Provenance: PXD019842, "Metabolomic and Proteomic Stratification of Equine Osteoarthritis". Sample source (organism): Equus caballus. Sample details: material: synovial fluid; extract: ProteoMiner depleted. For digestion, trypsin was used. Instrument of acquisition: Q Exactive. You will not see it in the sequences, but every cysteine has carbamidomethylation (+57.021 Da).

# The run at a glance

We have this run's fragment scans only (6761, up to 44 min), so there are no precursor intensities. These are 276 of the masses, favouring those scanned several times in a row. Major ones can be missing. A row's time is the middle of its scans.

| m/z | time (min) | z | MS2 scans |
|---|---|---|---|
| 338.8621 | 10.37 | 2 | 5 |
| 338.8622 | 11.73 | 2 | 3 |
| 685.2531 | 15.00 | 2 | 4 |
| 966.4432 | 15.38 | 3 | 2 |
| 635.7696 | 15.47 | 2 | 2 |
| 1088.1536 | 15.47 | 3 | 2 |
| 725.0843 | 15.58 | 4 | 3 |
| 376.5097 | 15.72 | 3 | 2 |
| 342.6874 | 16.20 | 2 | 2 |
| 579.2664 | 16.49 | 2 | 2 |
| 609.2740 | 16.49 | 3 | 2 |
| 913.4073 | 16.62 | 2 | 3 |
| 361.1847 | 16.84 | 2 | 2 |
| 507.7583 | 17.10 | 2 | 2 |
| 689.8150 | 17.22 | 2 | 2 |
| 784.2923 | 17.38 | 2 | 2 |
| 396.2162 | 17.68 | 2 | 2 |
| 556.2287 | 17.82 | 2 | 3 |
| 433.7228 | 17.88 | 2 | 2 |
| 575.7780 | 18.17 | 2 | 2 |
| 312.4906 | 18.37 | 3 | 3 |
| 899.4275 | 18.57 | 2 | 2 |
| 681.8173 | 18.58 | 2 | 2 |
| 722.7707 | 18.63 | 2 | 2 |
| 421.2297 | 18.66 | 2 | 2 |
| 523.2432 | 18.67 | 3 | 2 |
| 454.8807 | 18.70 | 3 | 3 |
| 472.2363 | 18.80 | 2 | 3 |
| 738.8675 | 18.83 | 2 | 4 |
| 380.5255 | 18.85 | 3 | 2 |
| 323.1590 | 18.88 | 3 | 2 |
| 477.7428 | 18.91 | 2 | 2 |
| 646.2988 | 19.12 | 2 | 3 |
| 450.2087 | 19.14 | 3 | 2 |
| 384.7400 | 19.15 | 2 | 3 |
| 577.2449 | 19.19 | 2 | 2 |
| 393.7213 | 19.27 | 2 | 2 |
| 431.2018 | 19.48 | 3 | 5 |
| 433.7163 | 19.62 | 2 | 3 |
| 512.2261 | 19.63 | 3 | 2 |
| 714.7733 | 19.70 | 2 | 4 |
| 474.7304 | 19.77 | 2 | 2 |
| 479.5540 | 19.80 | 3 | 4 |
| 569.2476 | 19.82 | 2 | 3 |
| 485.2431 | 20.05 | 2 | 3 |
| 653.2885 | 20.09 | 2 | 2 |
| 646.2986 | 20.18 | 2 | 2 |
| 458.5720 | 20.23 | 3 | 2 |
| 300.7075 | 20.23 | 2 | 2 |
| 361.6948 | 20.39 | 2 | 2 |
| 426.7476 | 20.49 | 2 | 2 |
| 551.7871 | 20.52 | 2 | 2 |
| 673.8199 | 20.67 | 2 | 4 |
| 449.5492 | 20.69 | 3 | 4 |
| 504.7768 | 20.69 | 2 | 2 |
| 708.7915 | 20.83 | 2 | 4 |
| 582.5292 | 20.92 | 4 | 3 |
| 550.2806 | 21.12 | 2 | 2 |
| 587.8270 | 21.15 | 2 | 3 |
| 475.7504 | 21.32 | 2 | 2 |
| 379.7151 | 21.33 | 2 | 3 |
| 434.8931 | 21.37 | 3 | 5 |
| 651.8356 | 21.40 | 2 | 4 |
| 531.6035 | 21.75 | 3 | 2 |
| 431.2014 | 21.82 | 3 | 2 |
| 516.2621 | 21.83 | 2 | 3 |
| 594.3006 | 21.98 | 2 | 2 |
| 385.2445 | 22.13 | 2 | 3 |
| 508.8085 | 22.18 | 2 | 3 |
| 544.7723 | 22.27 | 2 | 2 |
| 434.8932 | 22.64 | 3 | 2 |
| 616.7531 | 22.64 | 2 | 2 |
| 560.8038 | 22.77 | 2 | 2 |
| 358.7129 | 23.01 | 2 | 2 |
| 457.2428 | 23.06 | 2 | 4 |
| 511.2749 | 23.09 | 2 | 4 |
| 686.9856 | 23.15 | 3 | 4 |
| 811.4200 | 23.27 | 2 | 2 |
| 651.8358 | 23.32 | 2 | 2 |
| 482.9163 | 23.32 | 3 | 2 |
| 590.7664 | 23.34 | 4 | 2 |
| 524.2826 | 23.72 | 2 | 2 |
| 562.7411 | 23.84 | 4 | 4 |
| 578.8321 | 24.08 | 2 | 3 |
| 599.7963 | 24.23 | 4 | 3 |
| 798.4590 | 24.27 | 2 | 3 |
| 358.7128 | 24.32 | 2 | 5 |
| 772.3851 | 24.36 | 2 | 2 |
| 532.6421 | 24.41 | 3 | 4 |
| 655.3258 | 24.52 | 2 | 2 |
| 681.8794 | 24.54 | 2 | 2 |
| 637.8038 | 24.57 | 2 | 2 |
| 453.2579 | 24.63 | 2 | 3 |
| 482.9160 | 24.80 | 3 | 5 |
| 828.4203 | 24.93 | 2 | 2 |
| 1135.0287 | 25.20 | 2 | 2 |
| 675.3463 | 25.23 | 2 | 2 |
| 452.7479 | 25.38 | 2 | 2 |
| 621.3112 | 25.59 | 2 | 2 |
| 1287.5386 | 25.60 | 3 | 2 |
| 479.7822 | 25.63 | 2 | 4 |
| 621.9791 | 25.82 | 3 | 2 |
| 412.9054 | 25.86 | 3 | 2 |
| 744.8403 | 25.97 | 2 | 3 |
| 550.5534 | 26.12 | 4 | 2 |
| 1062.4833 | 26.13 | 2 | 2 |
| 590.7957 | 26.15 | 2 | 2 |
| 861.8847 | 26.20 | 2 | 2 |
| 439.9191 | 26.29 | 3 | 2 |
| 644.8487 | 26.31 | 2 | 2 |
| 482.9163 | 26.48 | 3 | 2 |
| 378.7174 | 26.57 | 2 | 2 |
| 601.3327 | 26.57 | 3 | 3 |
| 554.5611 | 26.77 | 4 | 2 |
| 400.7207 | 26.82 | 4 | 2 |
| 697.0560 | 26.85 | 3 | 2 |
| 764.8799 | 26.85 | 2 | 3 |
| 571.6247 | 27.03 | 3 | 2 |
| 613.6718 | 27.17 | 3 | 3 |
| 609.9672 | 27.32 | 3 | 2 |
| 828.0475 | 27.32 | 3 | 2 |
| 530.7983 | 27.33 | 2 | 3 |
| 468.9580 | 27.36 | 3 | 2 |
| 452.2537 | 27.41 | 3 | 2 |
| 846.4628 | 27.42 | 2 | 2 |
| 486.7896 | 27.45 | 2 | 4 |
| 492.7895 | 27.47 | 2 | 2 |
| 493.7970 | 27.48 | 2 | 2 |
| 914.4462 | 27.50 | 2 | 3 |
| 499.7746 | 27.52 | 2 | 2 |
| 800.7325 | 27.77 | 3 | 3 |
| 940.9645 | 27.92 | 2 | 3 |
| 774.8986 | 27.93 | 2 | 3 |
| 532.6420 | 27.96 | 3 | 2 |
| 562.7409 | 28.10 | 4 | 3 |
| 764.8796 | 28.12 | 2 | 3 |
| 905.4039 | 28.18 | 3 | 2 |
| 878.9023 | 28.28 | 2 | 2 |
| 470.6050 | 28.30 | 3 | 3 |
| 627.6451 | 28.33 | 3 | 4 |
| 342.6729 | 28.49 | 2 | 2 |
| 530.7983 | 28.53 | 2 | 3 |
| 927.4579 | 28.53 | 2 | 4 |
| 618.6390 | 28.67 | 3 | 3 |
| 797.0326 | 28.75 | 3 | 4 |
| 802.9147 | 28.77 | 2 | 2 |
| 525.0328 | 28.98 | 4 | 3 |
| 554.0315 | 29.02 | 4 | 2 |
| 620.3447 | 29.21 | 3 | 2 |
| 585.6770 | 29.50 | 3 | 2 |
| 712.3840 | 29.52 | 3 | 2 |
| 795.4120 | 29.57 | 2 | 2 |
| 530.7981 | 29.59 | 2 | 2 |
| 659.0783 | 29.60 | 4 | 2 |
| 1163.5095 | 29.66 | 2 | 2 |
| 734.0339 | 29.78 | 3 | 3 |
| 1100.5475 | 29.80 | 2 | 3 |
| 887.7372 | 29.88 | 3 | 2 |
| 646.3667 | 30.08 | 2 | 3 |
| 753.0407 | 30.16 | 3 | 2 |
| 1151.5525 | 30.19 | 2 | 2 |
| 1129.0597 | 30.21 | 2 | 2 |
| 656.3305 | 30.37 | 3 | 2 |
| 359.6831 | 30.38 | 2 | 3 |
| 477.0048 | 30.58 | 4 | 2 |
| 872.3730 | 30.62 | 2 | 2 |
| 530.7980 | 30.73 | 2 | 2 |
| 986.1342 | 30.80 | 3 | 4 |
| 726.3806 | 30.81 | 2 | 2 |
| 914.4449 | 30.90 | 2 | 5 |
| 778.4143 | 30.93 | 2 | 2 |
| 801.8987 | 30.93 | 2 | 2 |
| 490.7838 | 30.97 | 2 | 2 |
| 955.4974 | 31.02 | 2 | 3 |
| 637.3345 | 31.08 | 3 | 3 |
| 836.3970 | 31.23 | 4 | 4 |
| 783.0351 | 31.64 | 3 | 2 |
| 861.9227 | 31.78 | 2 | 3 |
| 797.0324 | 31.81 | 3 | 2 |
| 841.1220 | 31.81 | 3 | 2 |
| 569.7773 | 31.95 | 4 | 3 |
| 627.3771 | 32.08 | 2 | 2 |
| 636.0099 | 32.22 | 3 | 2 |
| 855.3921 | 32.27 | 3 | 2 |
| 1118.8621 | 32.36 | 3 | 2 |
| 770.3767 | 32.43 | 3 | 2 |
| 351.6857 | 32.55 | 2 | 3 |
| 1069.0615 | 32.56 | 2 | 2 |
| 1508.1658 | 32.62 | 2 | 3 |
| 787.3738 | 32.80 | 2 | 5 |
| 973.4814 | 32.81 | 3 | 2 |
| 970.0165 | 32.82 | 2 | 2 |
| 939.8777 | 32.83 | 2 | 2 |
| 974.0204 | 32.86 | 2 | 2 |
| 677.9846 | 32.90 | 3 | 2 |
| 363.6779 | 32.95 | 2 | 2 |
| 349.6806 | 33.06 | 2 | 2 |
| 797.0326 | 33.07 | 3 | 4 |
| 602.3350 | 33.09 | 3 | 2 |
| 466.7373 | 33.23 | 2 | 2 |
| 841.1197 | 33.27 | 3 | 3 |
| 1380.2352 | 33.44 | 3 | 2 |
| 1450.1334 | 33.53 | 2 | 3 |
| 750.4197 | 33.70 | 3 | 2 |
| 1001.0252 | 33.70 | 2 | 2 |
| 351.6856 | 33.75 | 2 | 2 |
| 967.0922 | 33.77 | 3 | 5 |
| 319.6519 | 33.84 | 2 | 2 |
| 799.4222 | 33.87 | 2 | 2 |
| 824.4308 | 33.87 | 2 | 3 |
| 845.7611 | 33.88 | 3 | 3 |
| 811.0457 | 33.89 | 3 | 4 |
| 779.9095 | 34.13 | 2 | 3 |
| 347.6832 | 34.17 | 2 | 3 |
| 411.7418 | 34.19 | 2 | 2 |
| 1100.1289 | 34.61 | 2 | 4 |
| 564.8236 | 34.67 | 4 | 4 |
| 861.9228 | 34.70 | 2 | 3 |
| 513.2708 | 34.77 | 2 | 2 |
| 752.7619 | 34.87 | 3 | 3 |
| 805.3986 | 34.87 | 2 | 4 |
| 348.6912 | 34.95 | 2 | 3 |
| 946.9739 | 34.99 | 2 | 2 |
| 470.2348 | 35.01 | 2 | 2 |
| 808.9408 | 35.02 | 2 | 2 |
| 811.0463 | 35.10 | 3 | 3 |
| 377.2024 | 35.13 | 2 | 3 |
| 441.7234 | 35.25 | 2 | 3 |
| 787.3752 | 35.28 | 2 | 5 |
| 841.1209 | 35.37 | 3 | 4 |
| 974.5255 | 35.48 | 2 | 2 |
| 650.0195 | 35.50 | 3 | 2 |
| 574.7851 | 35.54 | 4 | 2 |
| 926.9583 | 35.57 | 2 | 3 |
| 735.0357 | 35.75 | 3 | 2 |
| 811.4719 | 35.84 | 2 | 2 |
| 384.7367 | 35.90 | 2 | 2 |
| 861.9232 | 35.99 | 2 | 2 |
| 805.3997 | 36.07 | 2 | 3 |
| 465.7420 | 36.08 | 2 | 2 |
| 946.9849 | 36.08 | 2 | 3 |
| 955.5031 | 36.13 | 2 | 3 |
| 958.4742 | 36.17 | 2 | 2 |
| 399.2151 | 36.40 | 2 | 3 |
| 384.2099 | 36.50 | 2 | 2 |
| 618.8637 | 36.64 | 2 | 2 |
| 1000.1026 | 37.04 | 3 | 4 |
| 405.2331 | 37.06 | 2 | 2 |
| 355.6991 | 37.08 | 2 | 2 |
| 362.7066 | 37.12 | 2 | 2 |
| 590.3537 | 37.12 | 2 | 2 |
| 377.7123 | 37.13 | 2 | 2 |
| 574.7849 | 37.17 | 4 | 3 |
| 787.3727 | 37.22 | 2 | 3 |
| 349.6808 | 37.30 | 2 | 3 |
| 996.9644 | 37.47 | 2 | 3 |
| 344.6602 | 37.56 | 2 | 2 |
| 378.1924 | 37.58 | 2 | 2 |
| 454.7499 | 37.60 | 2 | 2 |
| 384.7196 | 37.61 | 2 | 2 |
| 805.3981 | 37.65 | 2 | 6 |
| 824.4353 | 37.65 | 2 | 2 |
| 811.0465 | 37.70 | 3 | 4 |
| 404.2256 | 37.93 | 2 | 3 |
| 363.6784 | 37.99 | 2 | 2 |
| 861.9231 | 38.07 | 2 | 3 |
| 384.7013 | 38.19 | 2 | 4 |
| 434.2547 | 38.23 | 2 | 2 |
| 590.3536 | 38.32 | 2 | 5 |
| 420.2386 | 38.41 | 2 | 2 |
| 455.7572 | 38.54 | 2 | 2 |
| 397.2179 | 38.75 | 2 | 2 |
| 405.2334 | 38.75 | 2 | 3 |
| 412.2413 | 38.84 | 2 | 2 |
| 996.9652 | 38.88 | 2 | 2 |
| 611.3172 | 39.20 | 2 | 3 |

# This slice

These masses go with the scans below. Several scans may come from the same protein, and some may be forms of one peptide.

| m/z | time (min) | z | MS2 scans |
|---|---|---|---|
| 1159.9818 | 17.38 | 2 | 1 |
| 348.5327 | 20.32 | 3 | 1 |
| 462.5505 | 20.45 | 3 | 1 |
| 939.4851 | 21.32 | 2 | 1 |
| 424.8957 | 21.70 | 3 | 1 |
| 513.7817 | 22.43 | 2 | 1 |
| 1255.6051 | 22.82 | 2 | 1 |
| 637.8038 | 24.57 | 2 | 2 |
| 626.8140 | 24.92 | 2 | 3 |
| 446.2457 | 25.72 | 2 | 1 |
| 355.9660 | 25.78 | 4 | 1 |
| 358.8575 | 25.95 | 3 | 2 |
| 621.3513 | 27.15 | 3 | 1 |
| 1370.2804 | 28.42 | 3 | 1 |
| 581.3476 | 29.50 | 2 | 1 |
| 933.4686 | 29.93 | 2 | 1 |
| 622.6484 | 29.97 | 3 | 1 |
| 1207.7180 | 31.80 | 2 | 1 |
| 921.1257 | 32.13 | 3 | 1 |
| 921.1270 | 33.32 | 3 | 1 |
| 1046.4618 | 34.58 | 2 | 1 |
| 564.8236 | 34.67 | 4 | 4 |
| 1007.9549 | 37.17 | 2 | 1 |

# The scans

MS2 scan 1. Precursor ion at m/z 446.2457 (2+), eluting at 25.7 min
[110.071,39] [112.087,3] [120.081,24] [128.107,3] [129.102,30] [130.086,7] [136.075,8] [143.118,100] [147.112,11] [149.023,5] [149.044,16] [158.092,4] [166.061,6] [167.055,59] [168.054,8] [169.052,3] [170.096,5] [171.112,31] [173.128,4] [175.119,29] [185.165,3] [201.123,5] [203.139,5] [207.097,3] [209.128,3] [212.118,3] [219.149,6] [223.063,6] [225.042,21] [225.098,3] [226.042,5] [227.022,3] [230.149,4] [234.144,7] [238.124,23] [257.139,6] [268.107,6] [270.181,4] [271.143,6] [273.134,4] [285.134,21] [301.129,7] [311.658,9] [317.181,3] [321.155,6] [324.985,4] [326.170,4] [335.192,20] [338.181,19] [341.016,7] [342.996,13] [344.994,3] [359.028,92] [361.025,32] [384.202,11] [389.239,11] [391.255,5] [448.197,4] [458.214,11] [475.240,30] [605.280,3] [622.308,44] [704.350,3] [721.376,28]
Proposed peptides:
- GIVFHYR, 99%
Assigned peaks: 175.119: y1, 338.181: y2, 475.240: y3, 622.308: y4, 311.658: y4++, 721.376: y5, 171.112: b2, 270.181: b3, 158.092: y1-NH3, 321.155: y2-NH3, 458.214: y3-NH3, 605.280: y4-NH3, 704.350: y5-NH3, 143.118: a2, 257.139: FH-CO internal, 273.134: HY-CO internal, 285.134: FH internal, 301.129: HY internal, 384.202: VFH internal, 448.197: FHY internal, 110.071: imm H, 112.087: imm R-NH3, 120.081: imm F, 136.075: imm Y

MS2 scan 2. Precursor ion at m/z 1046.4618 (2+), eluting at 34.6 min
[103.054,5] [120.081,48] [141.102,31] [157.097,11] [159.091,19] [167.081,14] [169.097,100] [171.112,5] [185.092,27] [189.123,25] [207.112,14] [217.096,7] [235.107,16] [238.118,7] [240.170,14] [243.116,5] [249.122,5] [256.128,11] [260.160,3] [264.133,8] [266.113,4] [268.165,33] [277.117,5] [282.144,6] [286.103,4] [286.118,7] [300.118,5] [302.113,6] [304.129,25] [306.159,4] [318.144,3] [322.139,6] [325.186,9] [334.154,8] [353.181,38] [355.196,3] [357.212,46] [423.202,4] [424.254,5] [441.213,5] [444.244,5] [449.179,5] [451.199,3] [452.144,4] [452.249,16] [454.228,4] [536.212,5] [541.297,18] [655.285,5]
Proposed peptides:
- FSSFWDSTFEDTTPSPAVA, 90%
Assigned peaks: 189.123: y2, 260.160: y3, 357.212: y4, 444.244: y5, 541.297: y6, 235.107: b2, 322.139: b3, 655.285: b5, 171.112: y2-H2O, 217.096: b2-H2O, 304.129: b3-H2O, 451.199: b4-H2O, 207.112: a2, 238.118: SPA-H2O internal, 256.128: SPA internal, 264.133: PSP-H2O internal, 268.165: PAV internal, 282.144: PSP internal, 353.181: PSPA internal, 355.196: SPAV internal, 449.179: FWD internal, 452.249: PSPAV internal, 536.212: SFWD internal, 120.081: imm F, 159.091: imm W

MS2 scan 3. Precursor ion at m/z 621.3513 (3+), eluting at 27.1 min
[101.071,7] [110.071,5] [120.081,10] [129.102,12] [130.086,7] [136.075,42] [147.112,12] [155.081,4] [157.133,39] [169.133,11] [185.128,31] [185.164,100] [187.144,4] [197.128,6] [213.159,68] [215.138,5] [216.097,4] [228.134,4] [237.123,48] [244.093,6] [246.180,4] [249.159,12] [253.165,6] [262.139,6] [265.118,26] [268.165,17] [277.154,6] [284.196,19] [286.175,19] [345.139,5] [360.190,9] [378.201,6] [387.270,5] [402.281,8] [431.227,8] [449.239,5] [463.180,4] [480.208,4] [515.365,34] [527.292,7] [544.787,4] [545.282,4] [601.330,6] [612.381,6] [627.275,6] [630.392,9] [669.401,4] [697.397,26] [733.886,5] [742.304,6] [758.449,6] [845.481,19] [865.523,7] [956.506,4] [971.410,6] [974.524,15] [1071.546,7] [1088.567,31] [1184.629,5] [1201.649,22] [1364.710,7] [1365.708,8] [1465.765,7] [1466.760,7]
Proposed peptides:
- VLAITYLNESQDLRVK, 99%
Assigned peaks: 147.112: y1, 246.180: y2, 402.281: y3, 515.365: y4, 630.392: y5, 758.449: y6, 845.481: y7, 974.524: y8, 1088.567: y9, 544.787: y9++, 1201.649: y10, 601.330: y10++, 1364.710: y11, 1465.765: y12, 213.159: b2, 284.196: b3, 129.102: y1-H2O, 130.086: y1-NH3, 612.381: y5-H2O, 956.506: y8-H2O, 1071.546: y9-NH3, 1184.629: y10-NH3, 185.164: a2, 157.133: LA-CO internal, 185.128: LA internal, 187.144: IT-CO internal, 197.128: IT-H2O internal, 215.138: IT internal, 216.097: SQ internal, 228.134: LN internal, 237.123: TY-CO internal, 244.093: NE internal, 249.159: YL-CO internal, 265.118: TY internal, 268.165: AIT-H2O internal, 277.154: YL internal, 286.175: AIT internal, 345.139: ESQ internal, 360.190: ITY-H2O internal, 378.201: ITY internal, 449.239: AITY internal, 101.071: imm Q, 136.075: imm Y, 1365.708: y11 isotope, 1466.760: y12 isotope

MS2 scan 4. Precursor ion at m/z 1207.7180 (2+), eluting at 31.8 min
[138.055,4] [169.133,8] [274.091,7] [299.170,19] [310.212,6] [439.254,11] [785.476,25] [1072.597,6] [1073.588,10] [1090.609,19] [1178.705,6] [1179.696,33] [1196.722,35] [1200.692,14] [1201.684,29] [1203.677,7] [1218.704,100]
Proposed peptides:
- (+42.01)-LAFAARTVVKPLGFLKPSSLTR, 60%
Assigned peaks: 1218.704: y11, 1196.722: b11, 1200.692: y11-H2O, 1201.684: y11-NH3, 1178.705: b11-H2O, 1179.696: b11-NH3

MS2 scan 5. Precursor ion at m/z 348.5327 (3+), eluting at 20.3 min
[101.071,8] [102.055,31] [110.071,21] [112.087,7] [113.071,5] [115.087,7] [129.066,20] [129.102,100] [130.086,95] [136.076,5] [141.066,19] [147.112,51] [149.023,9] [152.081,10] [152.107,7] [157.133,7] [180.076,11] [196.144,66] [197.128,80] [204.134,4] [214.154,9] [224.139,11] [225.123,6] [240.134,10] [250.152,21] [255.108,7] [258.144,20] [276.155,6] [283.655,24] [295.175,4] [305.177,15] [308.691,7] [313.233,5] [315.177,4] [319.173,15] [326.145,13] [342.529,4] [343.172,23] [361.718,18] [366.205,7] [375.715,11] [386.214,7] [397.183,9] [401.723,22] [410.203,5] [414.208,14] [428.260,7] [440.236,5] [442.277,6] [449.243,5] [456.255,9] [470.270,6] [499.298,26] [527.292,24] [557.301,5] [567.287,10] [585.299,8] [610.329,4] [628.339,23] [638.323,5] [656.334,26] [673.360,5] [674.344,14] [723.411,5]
Proposed peptides:
- QLADRALEK, 99%
Assigned peaks: 147.112: y1, 276.155: y2, 308.691: y5++, 366.205: y6++, 401.723: y7++, 449.243: b8++, 129.102: y1-H2O, 130.086: y1-NH3, 258.144: y2-H2O, 224.139: b2-H2O, 225.123: b2-NH3, 295.175: b3-H2O, 410.203: b4-H2O, 567.287: b5-NH3, 283.655: b5-H2O++, 638.323: b6-NH3, 319.173: b6-H2O++, 375.715: b7-H2O++, 440.236: b8-H2O++, 101.071: a1, 214.154: a2, 342.529: prec-H2O+++, 343.172: ADR internal, 414.208: ADRA internal, 456.255: LADR internal, 470.270: RALE internal, 102.055: imm E, 112.087: imm R-NH3

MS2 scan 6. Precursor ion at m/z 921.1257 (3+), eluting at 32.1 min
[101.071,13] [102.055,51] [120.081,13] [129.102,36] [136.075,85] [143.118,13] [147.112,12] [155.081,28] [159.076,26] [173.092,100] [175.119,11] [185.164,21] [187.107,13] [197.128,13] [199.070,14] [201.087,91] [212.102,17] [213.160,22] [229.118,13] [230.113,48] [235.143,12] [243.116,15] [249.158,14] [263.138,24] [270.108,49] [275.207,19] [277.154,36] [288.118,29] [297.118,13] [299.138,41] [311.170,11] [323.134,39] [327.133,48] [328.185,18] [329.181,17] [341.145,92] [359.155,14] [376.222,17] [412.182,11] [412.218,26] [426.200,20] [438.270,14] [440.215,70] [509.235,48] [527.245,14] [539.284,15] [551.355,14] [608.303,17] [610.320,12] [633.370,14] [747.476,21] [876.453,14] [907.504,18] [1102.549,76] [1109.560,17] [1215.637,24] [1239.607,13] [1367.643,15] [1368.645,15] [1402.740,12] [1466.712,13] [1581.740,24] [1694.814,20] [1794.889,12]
Proposed peptides:
- AESAAVYYLVLDVEESDCPVLYKK, 99%
Assigned peaks: 147.112: y1, 275.207: y2, 438.270: y3, 551.355: y4, 747.476: y6, 907.504: y7, 1109.560: y9, 1367.643: y11, 1466.712: y12, 1581.740: y13, 1694.814: y14, 201.087: b2, 288.118: b3, 359.155: b4, 129.102: y1-H2O, 270.108: b3-H2O, 341.145: b4-H2O, 412.182: b5-H2O, 173.092: a2, 212.102: SAA-H2O internal, 230.113: SAA internal, 328.185: VLD internal, 329.181: SAAV internal, 376.222: YLV internal, 426.200: VYY internal, 440.215: YYL internal, 539.284: VYYL internal, 102.055: imm E, 136.075: imm Y, 1368.645: y11 isotope

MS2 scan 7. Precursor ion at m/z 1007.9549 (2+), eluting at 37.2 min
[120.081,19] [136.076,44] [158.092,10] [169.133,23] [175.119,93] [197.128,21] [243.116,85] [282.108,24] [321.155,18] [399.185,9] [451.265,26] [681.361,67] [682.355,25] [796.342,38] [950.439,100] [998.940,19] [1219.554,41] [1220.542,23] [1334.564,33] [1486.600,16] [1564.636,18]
Proposed peptides: unknown

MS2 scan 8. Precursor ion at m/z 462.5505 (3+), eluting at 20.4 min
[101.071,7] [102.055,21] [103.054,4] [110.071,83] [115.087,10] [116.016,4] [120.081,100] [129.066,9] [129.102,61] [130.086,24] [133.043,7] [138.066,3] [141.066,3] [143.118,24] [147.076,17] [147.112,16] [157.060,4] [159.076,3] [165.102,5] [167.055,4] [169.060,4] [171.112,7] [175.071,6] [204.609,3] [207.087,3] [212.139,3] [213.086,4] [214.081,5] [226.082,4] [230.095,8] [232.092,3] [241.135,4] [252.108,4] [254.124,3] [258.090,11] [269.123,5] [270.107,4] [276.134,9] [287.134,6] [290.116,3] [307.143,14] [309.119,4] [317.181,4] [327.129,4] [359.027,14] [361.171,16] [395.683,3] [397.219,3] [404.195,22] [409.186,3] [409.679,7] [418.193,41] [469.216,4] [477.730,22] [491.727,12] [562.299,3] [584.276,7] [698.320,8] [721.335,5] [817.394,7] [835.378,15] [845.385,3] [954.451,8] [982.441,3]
Proposed peptides:
- HNRTPDNFPCK, 99%
Assigned peaks: 147.112: y1, 307.143: y2, 404.195: y3, 276.134: y4++, 252.108: b2, 204.609: b3++, 721.335: b6, 361.171: b6++, 835.378: b7, 418.193: b7++, 982.441: b8, 491.727: b8++, 129.102: y1-H2O, 130.086: y1-NH3, 290.116: y2-NH3, 409.186: b7-H2O++, 409.679: b7-NH3++, 954.451: a8, 213.086: PD internal, 230.095: PC-CO internal, 258.090: PC internal, 327.129: PDN internal, 110.071: imm H, 120.081: imm F, 133.043: imm C(cam)

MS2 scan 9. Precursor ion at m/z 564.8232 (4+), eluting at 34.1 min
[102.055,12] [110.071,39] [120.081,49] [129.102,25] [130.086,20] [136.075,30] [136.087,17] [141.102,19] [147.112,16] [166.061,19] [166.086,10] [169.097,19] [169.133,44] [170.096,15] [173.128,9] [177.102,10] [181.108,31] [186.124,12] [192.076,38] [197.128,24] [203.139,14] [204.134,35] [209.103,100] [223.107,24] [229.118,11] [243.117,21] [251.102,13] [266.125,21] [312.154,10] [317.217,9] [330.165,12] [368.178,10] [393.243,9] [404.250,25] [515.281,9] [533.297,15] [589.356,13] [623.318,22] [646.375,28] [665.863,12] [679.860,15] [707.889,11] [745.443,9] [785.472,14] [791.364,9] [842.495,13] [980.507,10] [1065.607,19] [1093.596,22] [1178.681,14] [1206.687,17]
Proposed peptides: none found

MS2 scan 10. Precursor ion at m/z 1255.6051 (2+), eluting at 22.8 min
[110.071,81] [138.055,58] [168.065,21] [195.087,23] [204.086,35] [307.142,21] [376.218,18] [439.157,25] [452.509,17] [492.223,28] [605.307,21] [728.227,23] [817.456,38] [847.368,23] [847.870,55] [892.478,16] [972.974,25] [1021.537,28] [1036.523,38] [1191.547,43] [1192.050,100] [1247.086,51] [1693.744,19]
Proposed peptides:
- HGEDCEPAVSRRPSDIVIGQCK, 90%
Assigned peaks: 307.142: y2, 492.223: y4, 605.307: y5, 817.456: y7, 1036.523: y18++, 195.087: b2, 439.157: b4, 728.227: b6, 1693.744: b15, 847.368: b15++, 1247.086: prec-NH3++, 110.071: imm H

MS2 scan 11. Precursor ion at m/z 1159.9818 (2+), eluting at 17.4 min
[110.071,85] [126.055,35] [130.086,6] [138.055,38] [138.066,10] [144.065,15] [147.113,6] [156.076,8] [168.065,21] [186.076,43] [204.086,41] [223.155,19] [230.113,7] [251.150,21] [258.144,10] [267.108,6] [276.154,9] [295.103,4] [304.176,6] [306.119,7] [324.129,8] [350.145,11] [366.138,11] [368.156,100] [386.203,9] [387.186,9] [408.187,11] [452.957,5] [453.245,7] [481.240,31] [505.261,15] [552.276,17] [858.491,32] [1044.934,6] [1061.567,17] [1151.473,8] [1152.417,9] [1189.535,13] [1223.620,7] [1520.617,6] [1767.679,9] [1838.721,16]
Proposed peptides:
- TEHLASCSEDSTTSSAQTQEK + a sodium ion in place of a proton (+21.982 Da) (site open), 40%
Assigned peaks: 147.113: y1, 276.154: y2, 505.261: y4, 1520.617: y14, 1767.679: y16, 1838.721: y17, 1044.934: y19++, 368.156: b3, 481.240: b4, 552.276: b5, 1152.417: b10, 130.086: y1-NH3, 258.144: y2-H2O, 386.203: y3-H2O, 387.186: y3-NH3, 350.145: b3-H2O, 453.245: a4, 1151.473: prec-NH3++, 223.155: HL-CO internal, 230.113: QT internal, 251.150: HL internal, 267.108: EH internal, 110.071: imm H

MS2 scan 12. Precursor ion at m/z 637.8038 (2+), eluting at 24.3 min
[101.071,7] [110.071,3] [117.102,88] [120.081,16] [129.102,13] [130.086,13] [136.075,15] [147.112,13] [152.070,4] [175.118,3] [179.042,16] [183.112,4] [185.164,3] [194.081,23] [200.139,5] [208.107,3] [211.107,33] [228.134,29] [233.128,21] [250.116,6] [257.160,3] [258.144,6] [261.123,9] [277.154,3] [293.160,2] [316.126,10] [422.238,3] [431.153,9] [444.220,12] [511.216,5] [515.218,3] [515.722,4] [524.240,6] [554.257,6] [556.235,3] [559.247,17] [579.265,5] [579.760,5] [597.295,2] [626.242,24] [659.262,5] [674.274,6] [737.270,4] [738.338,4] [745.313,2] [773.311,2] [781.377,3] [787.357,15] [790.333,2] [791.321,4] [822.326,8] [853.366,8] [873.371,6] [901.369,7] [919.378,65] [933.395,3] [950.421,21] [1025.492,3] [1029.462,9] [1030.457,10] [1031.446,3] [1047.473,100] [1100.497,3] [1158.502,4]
Proposed peptides:
- VQPYLDDFQK + a sodium ion in place of a proton (+21.982 Da) (site open), 90%
Assigned peaks: 147.112: y1, 422.238: y3, 559.247: y4, 674.274: y5, 787.357: y6, 950.421: y7, 1047.473: y8, 524.240: y8++, 228.134: b2, 853.366: b7, 129.102: y1-H2O, 130.086: y1-NH3, 257.160: y2-H2O, 258.144: y2-NH3, 933.395: y7-NH3, 1029.462: y8-H2O, 515.722: y8-NH3++, 1158.502: y9-NH3, 579.265: y9-H2O++, 579.760: y9-NH3++, 211.107: b2-NH3, 200.139: a2, 233.128: PY-CO internal, 261.123: PY internal, 277.154: YL internal, 626.242: PYLDD(+21.98) internal, 773.311: PYLDD(+21.98)F internal, 101.071: imm Q, 120.081: imm F, 136.075: imm Y, 1030.457: y8-H2O isotope

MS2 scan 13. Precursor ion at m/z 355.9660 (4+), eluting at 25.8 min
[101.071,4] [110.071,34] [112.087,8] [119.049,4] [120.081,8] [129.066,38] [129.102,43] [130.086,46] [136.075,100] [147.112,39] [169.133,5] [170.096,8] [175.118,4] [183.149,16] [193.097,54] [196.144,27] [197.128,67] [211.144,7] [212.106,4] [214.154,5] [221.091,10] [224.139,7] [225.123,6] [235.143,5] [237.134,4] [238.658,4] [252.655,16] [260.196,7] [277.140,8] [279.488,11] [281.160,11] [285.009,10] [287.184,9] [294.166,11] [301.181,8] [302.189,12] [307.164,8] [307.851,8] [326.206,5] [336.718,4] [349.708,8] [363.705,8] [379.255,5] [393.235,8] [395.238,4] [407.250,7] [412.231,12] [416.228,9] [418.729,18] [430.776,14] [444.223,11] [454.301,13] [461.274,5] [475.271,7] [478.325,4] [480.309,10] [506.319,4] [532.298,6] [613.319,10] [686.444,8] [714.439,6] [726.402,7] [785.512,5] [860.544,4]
Proposed peptides:
- QIGYVHRLPPLK, 90%
Assigned peaks: 147.112: y1, 260.196: y2, 454.301: y4, 860.544: y7, 430.776: y7++, 480.309: y8++, 129.102: y1-H2O, 130.086: y1-NH3, 224.139: b2-H2O, 225.123: b2-NH3, 281.160: b3-H2O, 444.223: b4-H2O, 418.729: b7-H2O++, 475.271: b8-H2O++, 101.071: a1, 214.154: a2, 393.235: VHR internal, 407.250: HRL internal, 506.319: VHRL internal, 110.071: imm H, 112.087: imm R-NH3, 136.075: imm Y

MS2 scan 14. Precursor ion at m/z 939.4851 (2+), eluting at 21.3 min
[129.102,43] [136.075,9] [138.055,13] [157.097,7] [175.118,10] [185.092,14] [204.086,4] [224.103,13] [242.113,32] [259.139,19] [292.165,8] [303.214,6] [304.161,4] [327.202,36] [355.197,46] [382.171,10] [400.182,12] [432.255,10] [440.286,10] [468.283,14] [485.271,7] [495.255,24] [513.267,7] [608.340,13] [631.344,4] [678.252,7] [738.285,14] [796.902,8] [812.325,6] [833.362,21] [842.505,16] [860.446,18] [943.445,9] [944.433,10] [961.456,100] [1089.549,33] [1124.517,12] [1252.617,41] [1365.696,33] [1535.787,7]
Proposed peptides:
- GTPSGILYKPSSEEERK, 99%
Assigned peaks: 303.214: y2, 432.255: y3, 961.456: y8, 1089.549: y9, 1252.617: y10, 1365.696: y11, 1535.787: y13, 860.446: y15++, 400.182: b5, 513.267: b6, 129.102: y1-H2O, 943.445: y8-H2O, 944.433: y8-NH3, 382.171: b5-H2O, 495.255: b6-H2O, 608.340: b7-H2O, 485.271: a6, 157.097: PS-CO internal, 185.092: PS internal, 224.103: PSG-H2O internal, 242.113: PSG internal, 292.165: YK internal, 355.197: PSGI internal, 468.283: PSGIL internal, 631.344: PSGILY internal, 136.075: imm Y

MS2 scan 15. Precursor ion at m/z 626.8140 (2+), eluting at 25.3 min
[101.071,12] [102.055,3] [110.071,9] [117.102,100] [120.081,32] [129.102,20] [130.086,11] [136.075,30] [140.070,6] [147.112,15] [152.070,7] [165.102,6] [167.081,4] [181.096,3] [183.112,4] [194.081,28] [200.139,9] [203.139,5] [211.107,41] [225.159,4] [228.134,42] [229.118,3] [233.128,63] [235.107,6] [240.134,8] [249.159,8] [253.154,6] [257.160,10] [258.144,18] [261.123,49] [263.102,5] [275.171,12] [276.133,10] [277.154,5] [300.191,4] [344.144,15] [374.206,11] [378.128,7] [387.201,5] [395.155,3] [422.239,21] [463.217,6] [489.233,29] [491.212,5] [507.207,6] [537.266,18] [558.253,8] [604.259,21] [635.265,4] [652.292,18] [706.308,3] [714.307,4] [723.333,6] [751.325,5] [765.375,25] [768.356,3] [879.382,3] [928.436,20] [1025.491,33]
Compared with scan 12, the neutral mass is about 21.98 Da lighter. The peaks in common include that scan's b2, y1 and y3. Moved by the same mass: that scan's y4 to 537.266, y5 to 652.292, y6 to 765.375, y7 to 928.436, y8 to 1025.491.
Proposed peptides:
- VQPYLDDFQK, 99%
Assigned peaks: 147.112: y1, 275.171: y2, 422.239: y3, 537.266: y4, 652.292: y5, 765.375: y6, 928.436: y7, 1025.491: y8, 228.134: b2, 129.102: y1-H2O, 130.086: y1-NH3, 257.160: y2-H2O, 258.144: y2-NH3, 635.265: y5-NH3, 211.107: b2-NH3, 200.139: a2, 344.144: LDD internal, 374.206: PYL internal, 378.128: DDF internal, 489.233: PYLD internal, 491.212: LDDF internal, 507.207: YLDD internal, 604.259: PYLDD internal, 751.325: PYLDDF internal, 101.071: imm Q, 120.081: imm F, 136.075: imm Y

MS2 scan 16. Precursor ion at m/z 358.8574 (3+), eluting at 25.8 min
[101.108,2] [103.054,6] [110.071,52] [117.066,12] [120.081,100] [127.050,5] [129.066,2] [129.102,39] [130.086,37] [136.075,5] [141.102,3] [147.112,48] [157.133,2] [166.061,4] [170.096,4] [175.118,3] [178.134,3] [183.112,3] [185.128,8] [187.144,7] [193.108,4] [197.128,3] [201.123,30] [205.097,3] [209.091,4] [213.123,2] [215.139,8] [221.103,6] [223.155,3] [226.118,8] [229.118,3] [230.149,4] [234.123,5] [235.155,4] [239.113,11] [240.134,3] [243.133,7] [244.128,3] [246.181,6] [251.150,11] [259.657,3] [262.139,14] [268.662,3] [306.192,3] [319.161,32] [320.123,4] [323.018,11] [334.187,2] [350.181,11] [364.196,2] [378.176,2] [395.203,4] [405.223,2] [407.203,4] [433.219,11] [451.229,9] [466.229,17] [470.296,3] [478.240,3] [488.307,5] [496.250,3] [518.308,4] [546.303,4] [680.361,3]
Proposed peptides:
- ITHINFSDK, 95%
Assigned peaks: 147.112: y1, 262.139: y2, 496.250: y4, 215.139: b2, 129.102: y1-H2O, 130.086: y1-NH3, 244.128: y2-H2O, 197.128: b2-H2O, 334.187: b3-H2O, 187.144: a2, 221.103: TH-H2O internal, 223.155: HI-CO internal, 239.113: TH internal, 251.150: HI internal, 101.108: imm K, 110.071: imm H, 120.081: imm F

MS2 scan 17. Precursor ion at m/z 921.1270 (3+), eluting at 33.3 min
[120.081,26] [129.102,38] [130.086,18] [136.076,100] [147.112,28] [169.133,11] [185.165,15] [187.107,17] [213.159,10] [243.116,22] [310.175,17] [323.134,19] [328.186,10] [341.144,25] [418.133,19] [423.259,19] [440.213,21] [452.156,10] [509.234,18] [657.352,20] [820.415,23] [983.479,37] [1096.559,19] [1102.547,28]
Proposed peptides:
- KAESAAVYYLVLDVEESDCPVLYK, 90%
Assigned peaks: 147.112: y1, 310.175: y2, 423.259: y3, 1102.547: y18++, 657.352: b7, 820.415: b8, 983.479: b9, 1096.559: b10, 129.102: y1-H2O, 130.086: y1-NH3, 185.165: LV-CO internal, 213.159: LV internal, 328.186: VLD internal, 440.213: YYL internal, 136.076: imm Y

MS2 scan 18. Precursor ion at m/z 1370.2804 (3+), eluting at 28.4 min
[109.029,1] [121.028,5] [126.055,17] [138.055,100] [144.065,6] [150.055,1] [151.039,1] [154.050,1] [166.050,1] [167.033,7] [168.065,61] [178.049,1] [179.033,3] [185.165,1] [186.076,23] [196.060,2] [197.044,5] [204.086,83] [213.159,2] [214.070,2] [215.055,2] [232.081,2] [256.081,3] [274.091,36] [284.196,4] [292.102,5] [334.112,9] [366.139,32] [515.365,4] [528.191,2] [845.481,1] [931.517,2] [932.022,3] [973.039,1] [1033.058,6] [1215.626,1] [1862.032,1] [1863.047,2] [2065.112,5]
Proposed peptides:
- VLAITYLN(+2245.80)ESQDLRVK as its M+1 isotope, 90%
Assigned peaks: 515.365: y4, 845.481: y7, 213.159: b2, 284.196: b3, 1215.626: b11-NH3, 185.165: a2, 138.055: oxonium HexNAc fragment, 144.065: oxonium HexNAc fragment, 168.065: oxonium HexNAc-2H2O, 186.076: oxonium HexNAc-H2O, 204.086: oxonium HexNAc, 274.091: oxonium NeuAc-H2O, 292.102: oxonium NeuAc, 366.139: oxonium HexHexNAc, 528.191: oxonium Hex2HexNAc, 931.517: Y0++, 1033.058: Y1++, 1862.032: Y0, 2065.112: Y1, 932.022: Y0++ isotope, 1863.047: Y0 isotope

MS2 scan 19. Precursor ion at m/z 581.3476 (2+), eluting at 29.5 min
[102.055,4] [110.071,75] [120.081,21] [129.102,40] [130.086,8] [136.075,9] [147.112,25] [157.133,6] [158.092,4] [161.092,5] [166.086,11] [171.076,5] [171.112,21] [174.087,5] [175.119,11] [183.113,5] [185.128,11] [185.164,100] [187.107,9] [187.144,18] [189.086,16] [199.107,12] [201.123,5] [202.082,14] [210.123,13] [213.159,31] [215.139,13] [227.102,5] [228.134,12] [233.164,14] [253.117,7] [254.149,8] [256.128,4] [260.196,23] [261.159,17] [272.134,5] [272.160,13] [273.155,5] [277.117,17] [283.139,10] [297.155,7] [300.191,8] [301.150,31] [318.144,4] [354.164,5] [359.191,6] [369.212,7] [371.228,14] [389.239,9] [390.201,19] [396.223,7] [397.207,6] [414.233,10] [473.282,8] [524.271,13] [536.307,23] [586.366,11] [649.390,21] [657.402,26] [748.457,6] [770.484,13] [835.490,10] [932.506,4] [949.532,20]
Proposed peptides:
- VLNSVLFELK, 99%
Assigned peaks: 147.112: y1, 260.196: y2, 389.239: y3, 536.307: y4, 649.390: y5, 748.457: y6, 835.490: y7, 949.532: y8, 213.159: b2, 414.233: b4, 129.102: y1-H2O, 130.086: y1-NH3, 371.228: y3-H2O, 932.506: y8-NH3, 396.223: b4-H2O, 397.207: b4-NH3, 185.164: a2, 283.139: NSV-H2O internal, 300.191: SVL internal, 301.150: NSV internal, 390.201: LFE internal, 102.055: imm E, 120.081: imm F
Likely interfering peptide: LPESERLPCSENHLALALNR/4 at m/z 580.55, with 175.119: y1, 473.282: y4, 586.366: y5, 657.402: y6, 770.484: y7

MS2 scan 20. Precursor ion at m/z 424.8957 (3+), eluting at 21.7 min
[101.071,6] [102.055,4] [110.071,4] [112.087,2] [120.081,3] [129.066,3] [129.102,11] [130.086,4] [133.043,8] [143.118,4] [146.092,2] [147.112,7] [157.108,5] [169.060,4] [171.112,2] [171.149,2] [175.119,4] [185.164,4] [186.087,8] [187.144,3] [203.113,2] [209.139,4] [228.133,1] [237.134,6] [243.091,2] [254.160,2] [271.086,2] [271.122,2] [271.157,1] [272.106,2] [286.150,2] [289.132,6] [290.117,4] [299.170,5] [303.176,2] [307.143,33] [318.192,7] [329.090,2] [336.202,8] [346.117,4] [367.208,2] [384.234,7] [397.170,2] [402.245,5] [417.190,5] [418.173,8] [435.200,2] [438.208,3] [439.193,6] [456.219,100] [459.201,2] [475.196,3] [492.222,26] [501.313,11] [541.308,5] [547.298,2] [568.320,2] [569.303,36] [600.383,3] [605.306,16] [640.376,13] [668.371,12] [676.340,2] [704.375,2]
Relative to scan 10, the neutral mass is about 1237.53 Da lighter. Shared peaks include that scan's y2, y4 and y5. Moved by the same mass: scan 10's b15 to 456.219 (b4 here).
Proposed peptides:
- RPSDIVIGQCK, 99%
Assigned peaks: 147.112: y1, 307.143: y2, 435.200: y3, 492.222: y4, 605.306: y5, 704.375: y6, 254.160: b2, 456.219: b4, 569.303: b5, 668.371: b6, 129.102: y1-H2O, 130.086: y1-NH3, 289.132: y2-H2O, 290.117: y2-NH3, 417.190: y3-H2O, 418.173: y3-NH3, 475.196: y4-NH3, 237.134: b2-NH3, 438.208: b4-H2O, 439.193: b4-NH3, 541.308: a5, 640.376: a6, 143.118: IG-CO internal, 171.112: IG internal, 186.087: GQ internal, 299.170: IGQ internal, 346.117: GQC internal, 459.201: IGQC internal, 101.071: imm Q, 112.087: imm R-NH3, 133.043: imm C(cam)

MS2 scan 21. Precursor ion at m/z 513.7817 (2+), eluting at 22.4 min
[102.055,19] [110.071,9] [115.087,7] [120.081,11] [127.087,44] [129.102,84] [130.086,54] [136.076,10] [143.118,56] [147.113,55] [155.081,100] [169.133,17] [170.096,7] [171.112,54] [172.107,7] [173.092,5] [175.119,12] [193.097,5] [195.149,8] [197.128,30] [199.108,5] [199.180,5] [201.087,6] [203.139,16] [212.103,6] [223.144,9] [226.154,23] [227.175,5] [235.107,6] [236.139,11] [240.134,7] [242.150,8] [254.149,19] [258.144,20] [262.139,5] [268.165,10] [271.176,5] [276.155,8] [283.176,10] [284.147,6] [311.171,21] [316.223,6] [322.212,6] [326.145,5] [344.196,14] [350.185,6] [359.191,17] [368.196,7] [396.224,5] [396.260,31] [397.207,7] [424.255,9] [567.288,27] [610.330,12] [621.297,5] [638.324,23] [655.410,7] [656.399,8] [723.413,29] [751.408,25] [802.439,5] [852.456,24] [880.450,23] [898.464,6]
Proposed peptides:
- (-17.03)-QLADRALEK, 98%
Assigned peaks: 147.113: y1, 276.155: y2, 802.439: y7, 567.288: b5, 284.147: b5++, 638.324: b6, 751.408: b7, 880.450: b8, 129.102: y1-H2O, 130.086: y1-NH3, 258.144: y2-H2O, 621.297: b6-NH3, 197.128: a2, 268.165: a3, 610.330: a6, 723.413: a7, 852.456: a8, 102.055: imm E

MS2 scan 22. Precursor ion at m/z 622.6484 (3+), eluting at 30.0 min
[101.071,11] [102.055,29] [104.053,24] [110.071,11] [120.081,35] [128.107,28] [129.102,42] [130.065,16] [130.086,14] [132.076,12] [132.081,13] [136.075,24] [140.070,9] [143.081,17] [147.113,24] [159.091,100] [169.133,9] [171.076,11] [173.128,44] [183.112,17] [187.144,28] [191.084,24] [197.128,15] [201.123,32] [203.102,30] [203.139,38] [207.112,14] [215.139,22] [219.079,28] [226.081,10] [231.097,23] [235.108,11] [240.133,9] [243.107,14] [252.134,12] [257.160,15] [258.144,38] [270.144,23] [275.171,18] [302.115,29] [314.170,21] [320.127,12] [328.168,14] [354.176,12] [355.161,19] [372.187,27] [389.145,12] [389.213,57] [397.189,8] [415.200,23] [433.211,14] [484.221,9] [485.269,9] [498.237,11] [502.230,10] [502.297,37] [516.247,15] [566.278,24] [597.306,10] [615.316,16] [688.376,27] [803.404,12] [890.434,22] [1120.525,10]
Proposed peptides:
- VTSMLTITESDWLNQK, 99%
Assigned peaks: 147.113: y1, 275.171: y2, 389.213: y3, 502.297: y4, 688.376: y5, 803.404: y6, 890.434: y7, 1120.525: y9, 201.123: b2, 129.102: y1-H2O, 130.086: y1-NH3, 257.160: y2-H2O, 258.144: y2-NH3, 372.187: y3-NH3, 485.269: y4-NH3, 183.112: b2-H2O, 270.144: b3-H2O, 615.316: b6-H2O, 173.128: a2, 187.144: LT-CO internal, 191.084: SM-CO internal, 197.128: LT-H2O internal, 203.102: TE-CO internal, 215.139: LT internal, 219.079: SM internal, 231.097: TE internal, 243.107: NQ internal, 302.115: DW internal, 320.127: TSM internal, 389.145: SDW internal, 415.200: DWL internal, 433.211: TSML internal, 502.230: SDWL internal, 101.071: imm Q, 102.055: imm E, 104.053: imm M, 159.091: imm W

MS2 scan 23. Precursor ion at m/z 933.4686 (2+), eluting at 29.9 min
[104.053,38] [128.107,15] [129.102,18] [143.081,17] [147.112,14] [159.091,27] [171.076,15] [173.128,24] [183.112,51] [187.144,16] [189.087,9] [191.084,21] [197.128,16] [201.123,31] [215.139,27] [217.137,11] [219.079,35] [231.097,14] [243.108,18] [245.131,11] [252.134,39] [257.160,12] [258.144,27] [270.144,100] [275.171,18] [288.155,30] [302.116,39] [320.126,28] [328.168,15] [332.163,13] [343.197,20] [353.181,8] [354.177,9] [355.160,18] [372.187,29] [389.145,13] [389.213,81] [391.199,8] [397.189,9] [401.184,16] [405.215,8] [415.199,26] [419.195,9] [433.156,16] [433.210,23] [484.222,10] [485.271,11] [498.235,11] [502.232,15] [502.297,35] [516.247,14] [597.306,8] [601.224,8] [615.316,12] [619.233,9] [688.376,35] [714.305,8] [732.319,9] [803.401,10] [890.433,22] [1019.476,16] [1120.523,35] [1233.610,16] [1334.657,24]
Same neutral mass as scan 22, in a different charge state and at about the same time. The peaks in common include scan 22's y1, y2, y3, y4, y5, y6, y7 and y9.
Proposed peptides:
- VTSMLTITESDWLNQK, 99%
Assigned peaks: 147.112: y1, 275.171: y2, 389.213: y3, 502.297: y4, 688.376: y5, 803.401: y6, 890.433: y7, 1019.476: y8, 1120.523: y9, 1233.610: y10, 1334.657: y11, 201.123: b2, 288.155: b3, 419.195: b4, 129.102: y1-H2O, 257.160: y2-H2O, 258.144: y2-NH3, 372.187: y3-NH3, 485.271: y4-NH3, 183.112: b2-H2O, 270.144: b3-H2O, 401.184: b4-H2O, 615.316: b6-H2O, 173.128: a2, 391.199: a4, 171.076: TS-H2O internal, 187.144: LT-CO internal, 189.087: TS internal, 191.084: SM-CO internal, 197.128: LT-H2O internal, 215.139: LT internal, 217.137: ML-CO internal, 219.079: SM internal, 231.097: TE internal, 243.108: NQ internal, 245.131: ML internal, 302.116: TSM-H2O internal, 320.126: TSM internal, 332.163: SML internal, 389.145: SDW internal, 415.199: DWL internal, 433.156: TESD internal, 433.210: TSML internal, 502.232: SDWL internal, 104.053: imm M, 159.091: imm W

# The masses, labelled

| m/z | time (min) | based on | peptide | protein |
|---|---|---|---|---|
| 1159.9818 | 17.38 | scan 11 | TEHLASCSEDSTTSSAQTQEK and a sodium ion in place of a proton (+21.982 Da), position not fixed by the fragments (only a guess) | KNG1, if the peptide is right |
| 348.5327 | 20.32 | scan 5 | QLADRALEK | hrg |
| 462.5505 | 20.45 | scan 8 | HNRTPDNFPCK | PLG |
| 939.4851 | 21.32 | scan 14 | GTPSGILYKPSSEEERK | CD5L |
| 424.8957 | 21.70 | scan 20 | RPSDIVIGQCK | hrg |
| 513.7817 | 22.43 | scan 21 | (-17.03)-QLADRALEK | hrg |
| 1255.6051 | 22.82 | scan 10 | HGEDCEPAVSRRPSDIVIGQCK | hrg |
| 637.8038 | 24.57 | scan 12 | VQPYLDDFQK plus a sodium ion in place of a proton (+21.982 Da), site not determined | APOA1 |
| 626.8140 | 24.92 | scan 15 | VQPYLDDFQK | APOA1 |
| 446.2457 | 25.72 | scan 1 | GIVFHYR | ACAN |
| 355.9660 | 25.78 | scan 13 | QIGYVHRLPPLK | hrg |
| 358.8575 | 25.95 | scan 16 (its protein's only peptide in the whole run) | ITHINFSDK | PPP1R42 (rests on one peptide) |
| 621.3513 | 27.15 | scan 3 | VLAITYLNESQDLRVK | hrg |
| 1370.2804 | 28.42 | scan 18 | VLAITYLN(+2245.80)ESQDLRVK as its M+1 isotope | hrg |
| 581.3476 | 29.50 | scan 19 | VLNSVLFELK | AGT |
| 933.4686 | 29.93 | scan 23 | VTSMLTITESDWLNQK | IGHM |
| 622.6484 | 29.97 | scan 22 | VTSMLTITESDWLNQK | IGHM |
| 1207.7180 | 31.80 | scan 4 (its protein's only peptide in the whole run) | (+42.01)-LAFAARTVVKPLGFLKPSSLTR (uncertain) | CRAT, if the peptide is right (rests on one peptide) |
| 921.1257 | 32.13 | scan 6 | AESAAVYYLVLDVEESDCPVLYKK | hrg |
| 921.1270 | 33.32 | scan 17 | KAESAAVYYLVLDVEESDCPVLYK | hrg |
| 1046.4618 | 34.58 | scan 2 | FSSFWDSTFEDTTPSPAVA | APOC3 |
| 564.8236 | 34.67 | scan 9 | unknown | - |
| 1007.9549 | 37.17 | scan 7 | unknown | - |

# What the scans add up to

- Scans 3, 5, 6, 10, 13, 17, 18, 20 and 21: 7 peptides of Histidine-rich glycoprotein (hrg, A0A915VF08). These scans cover residues 63-125, 159-167 and 438-449 of its 509 residues.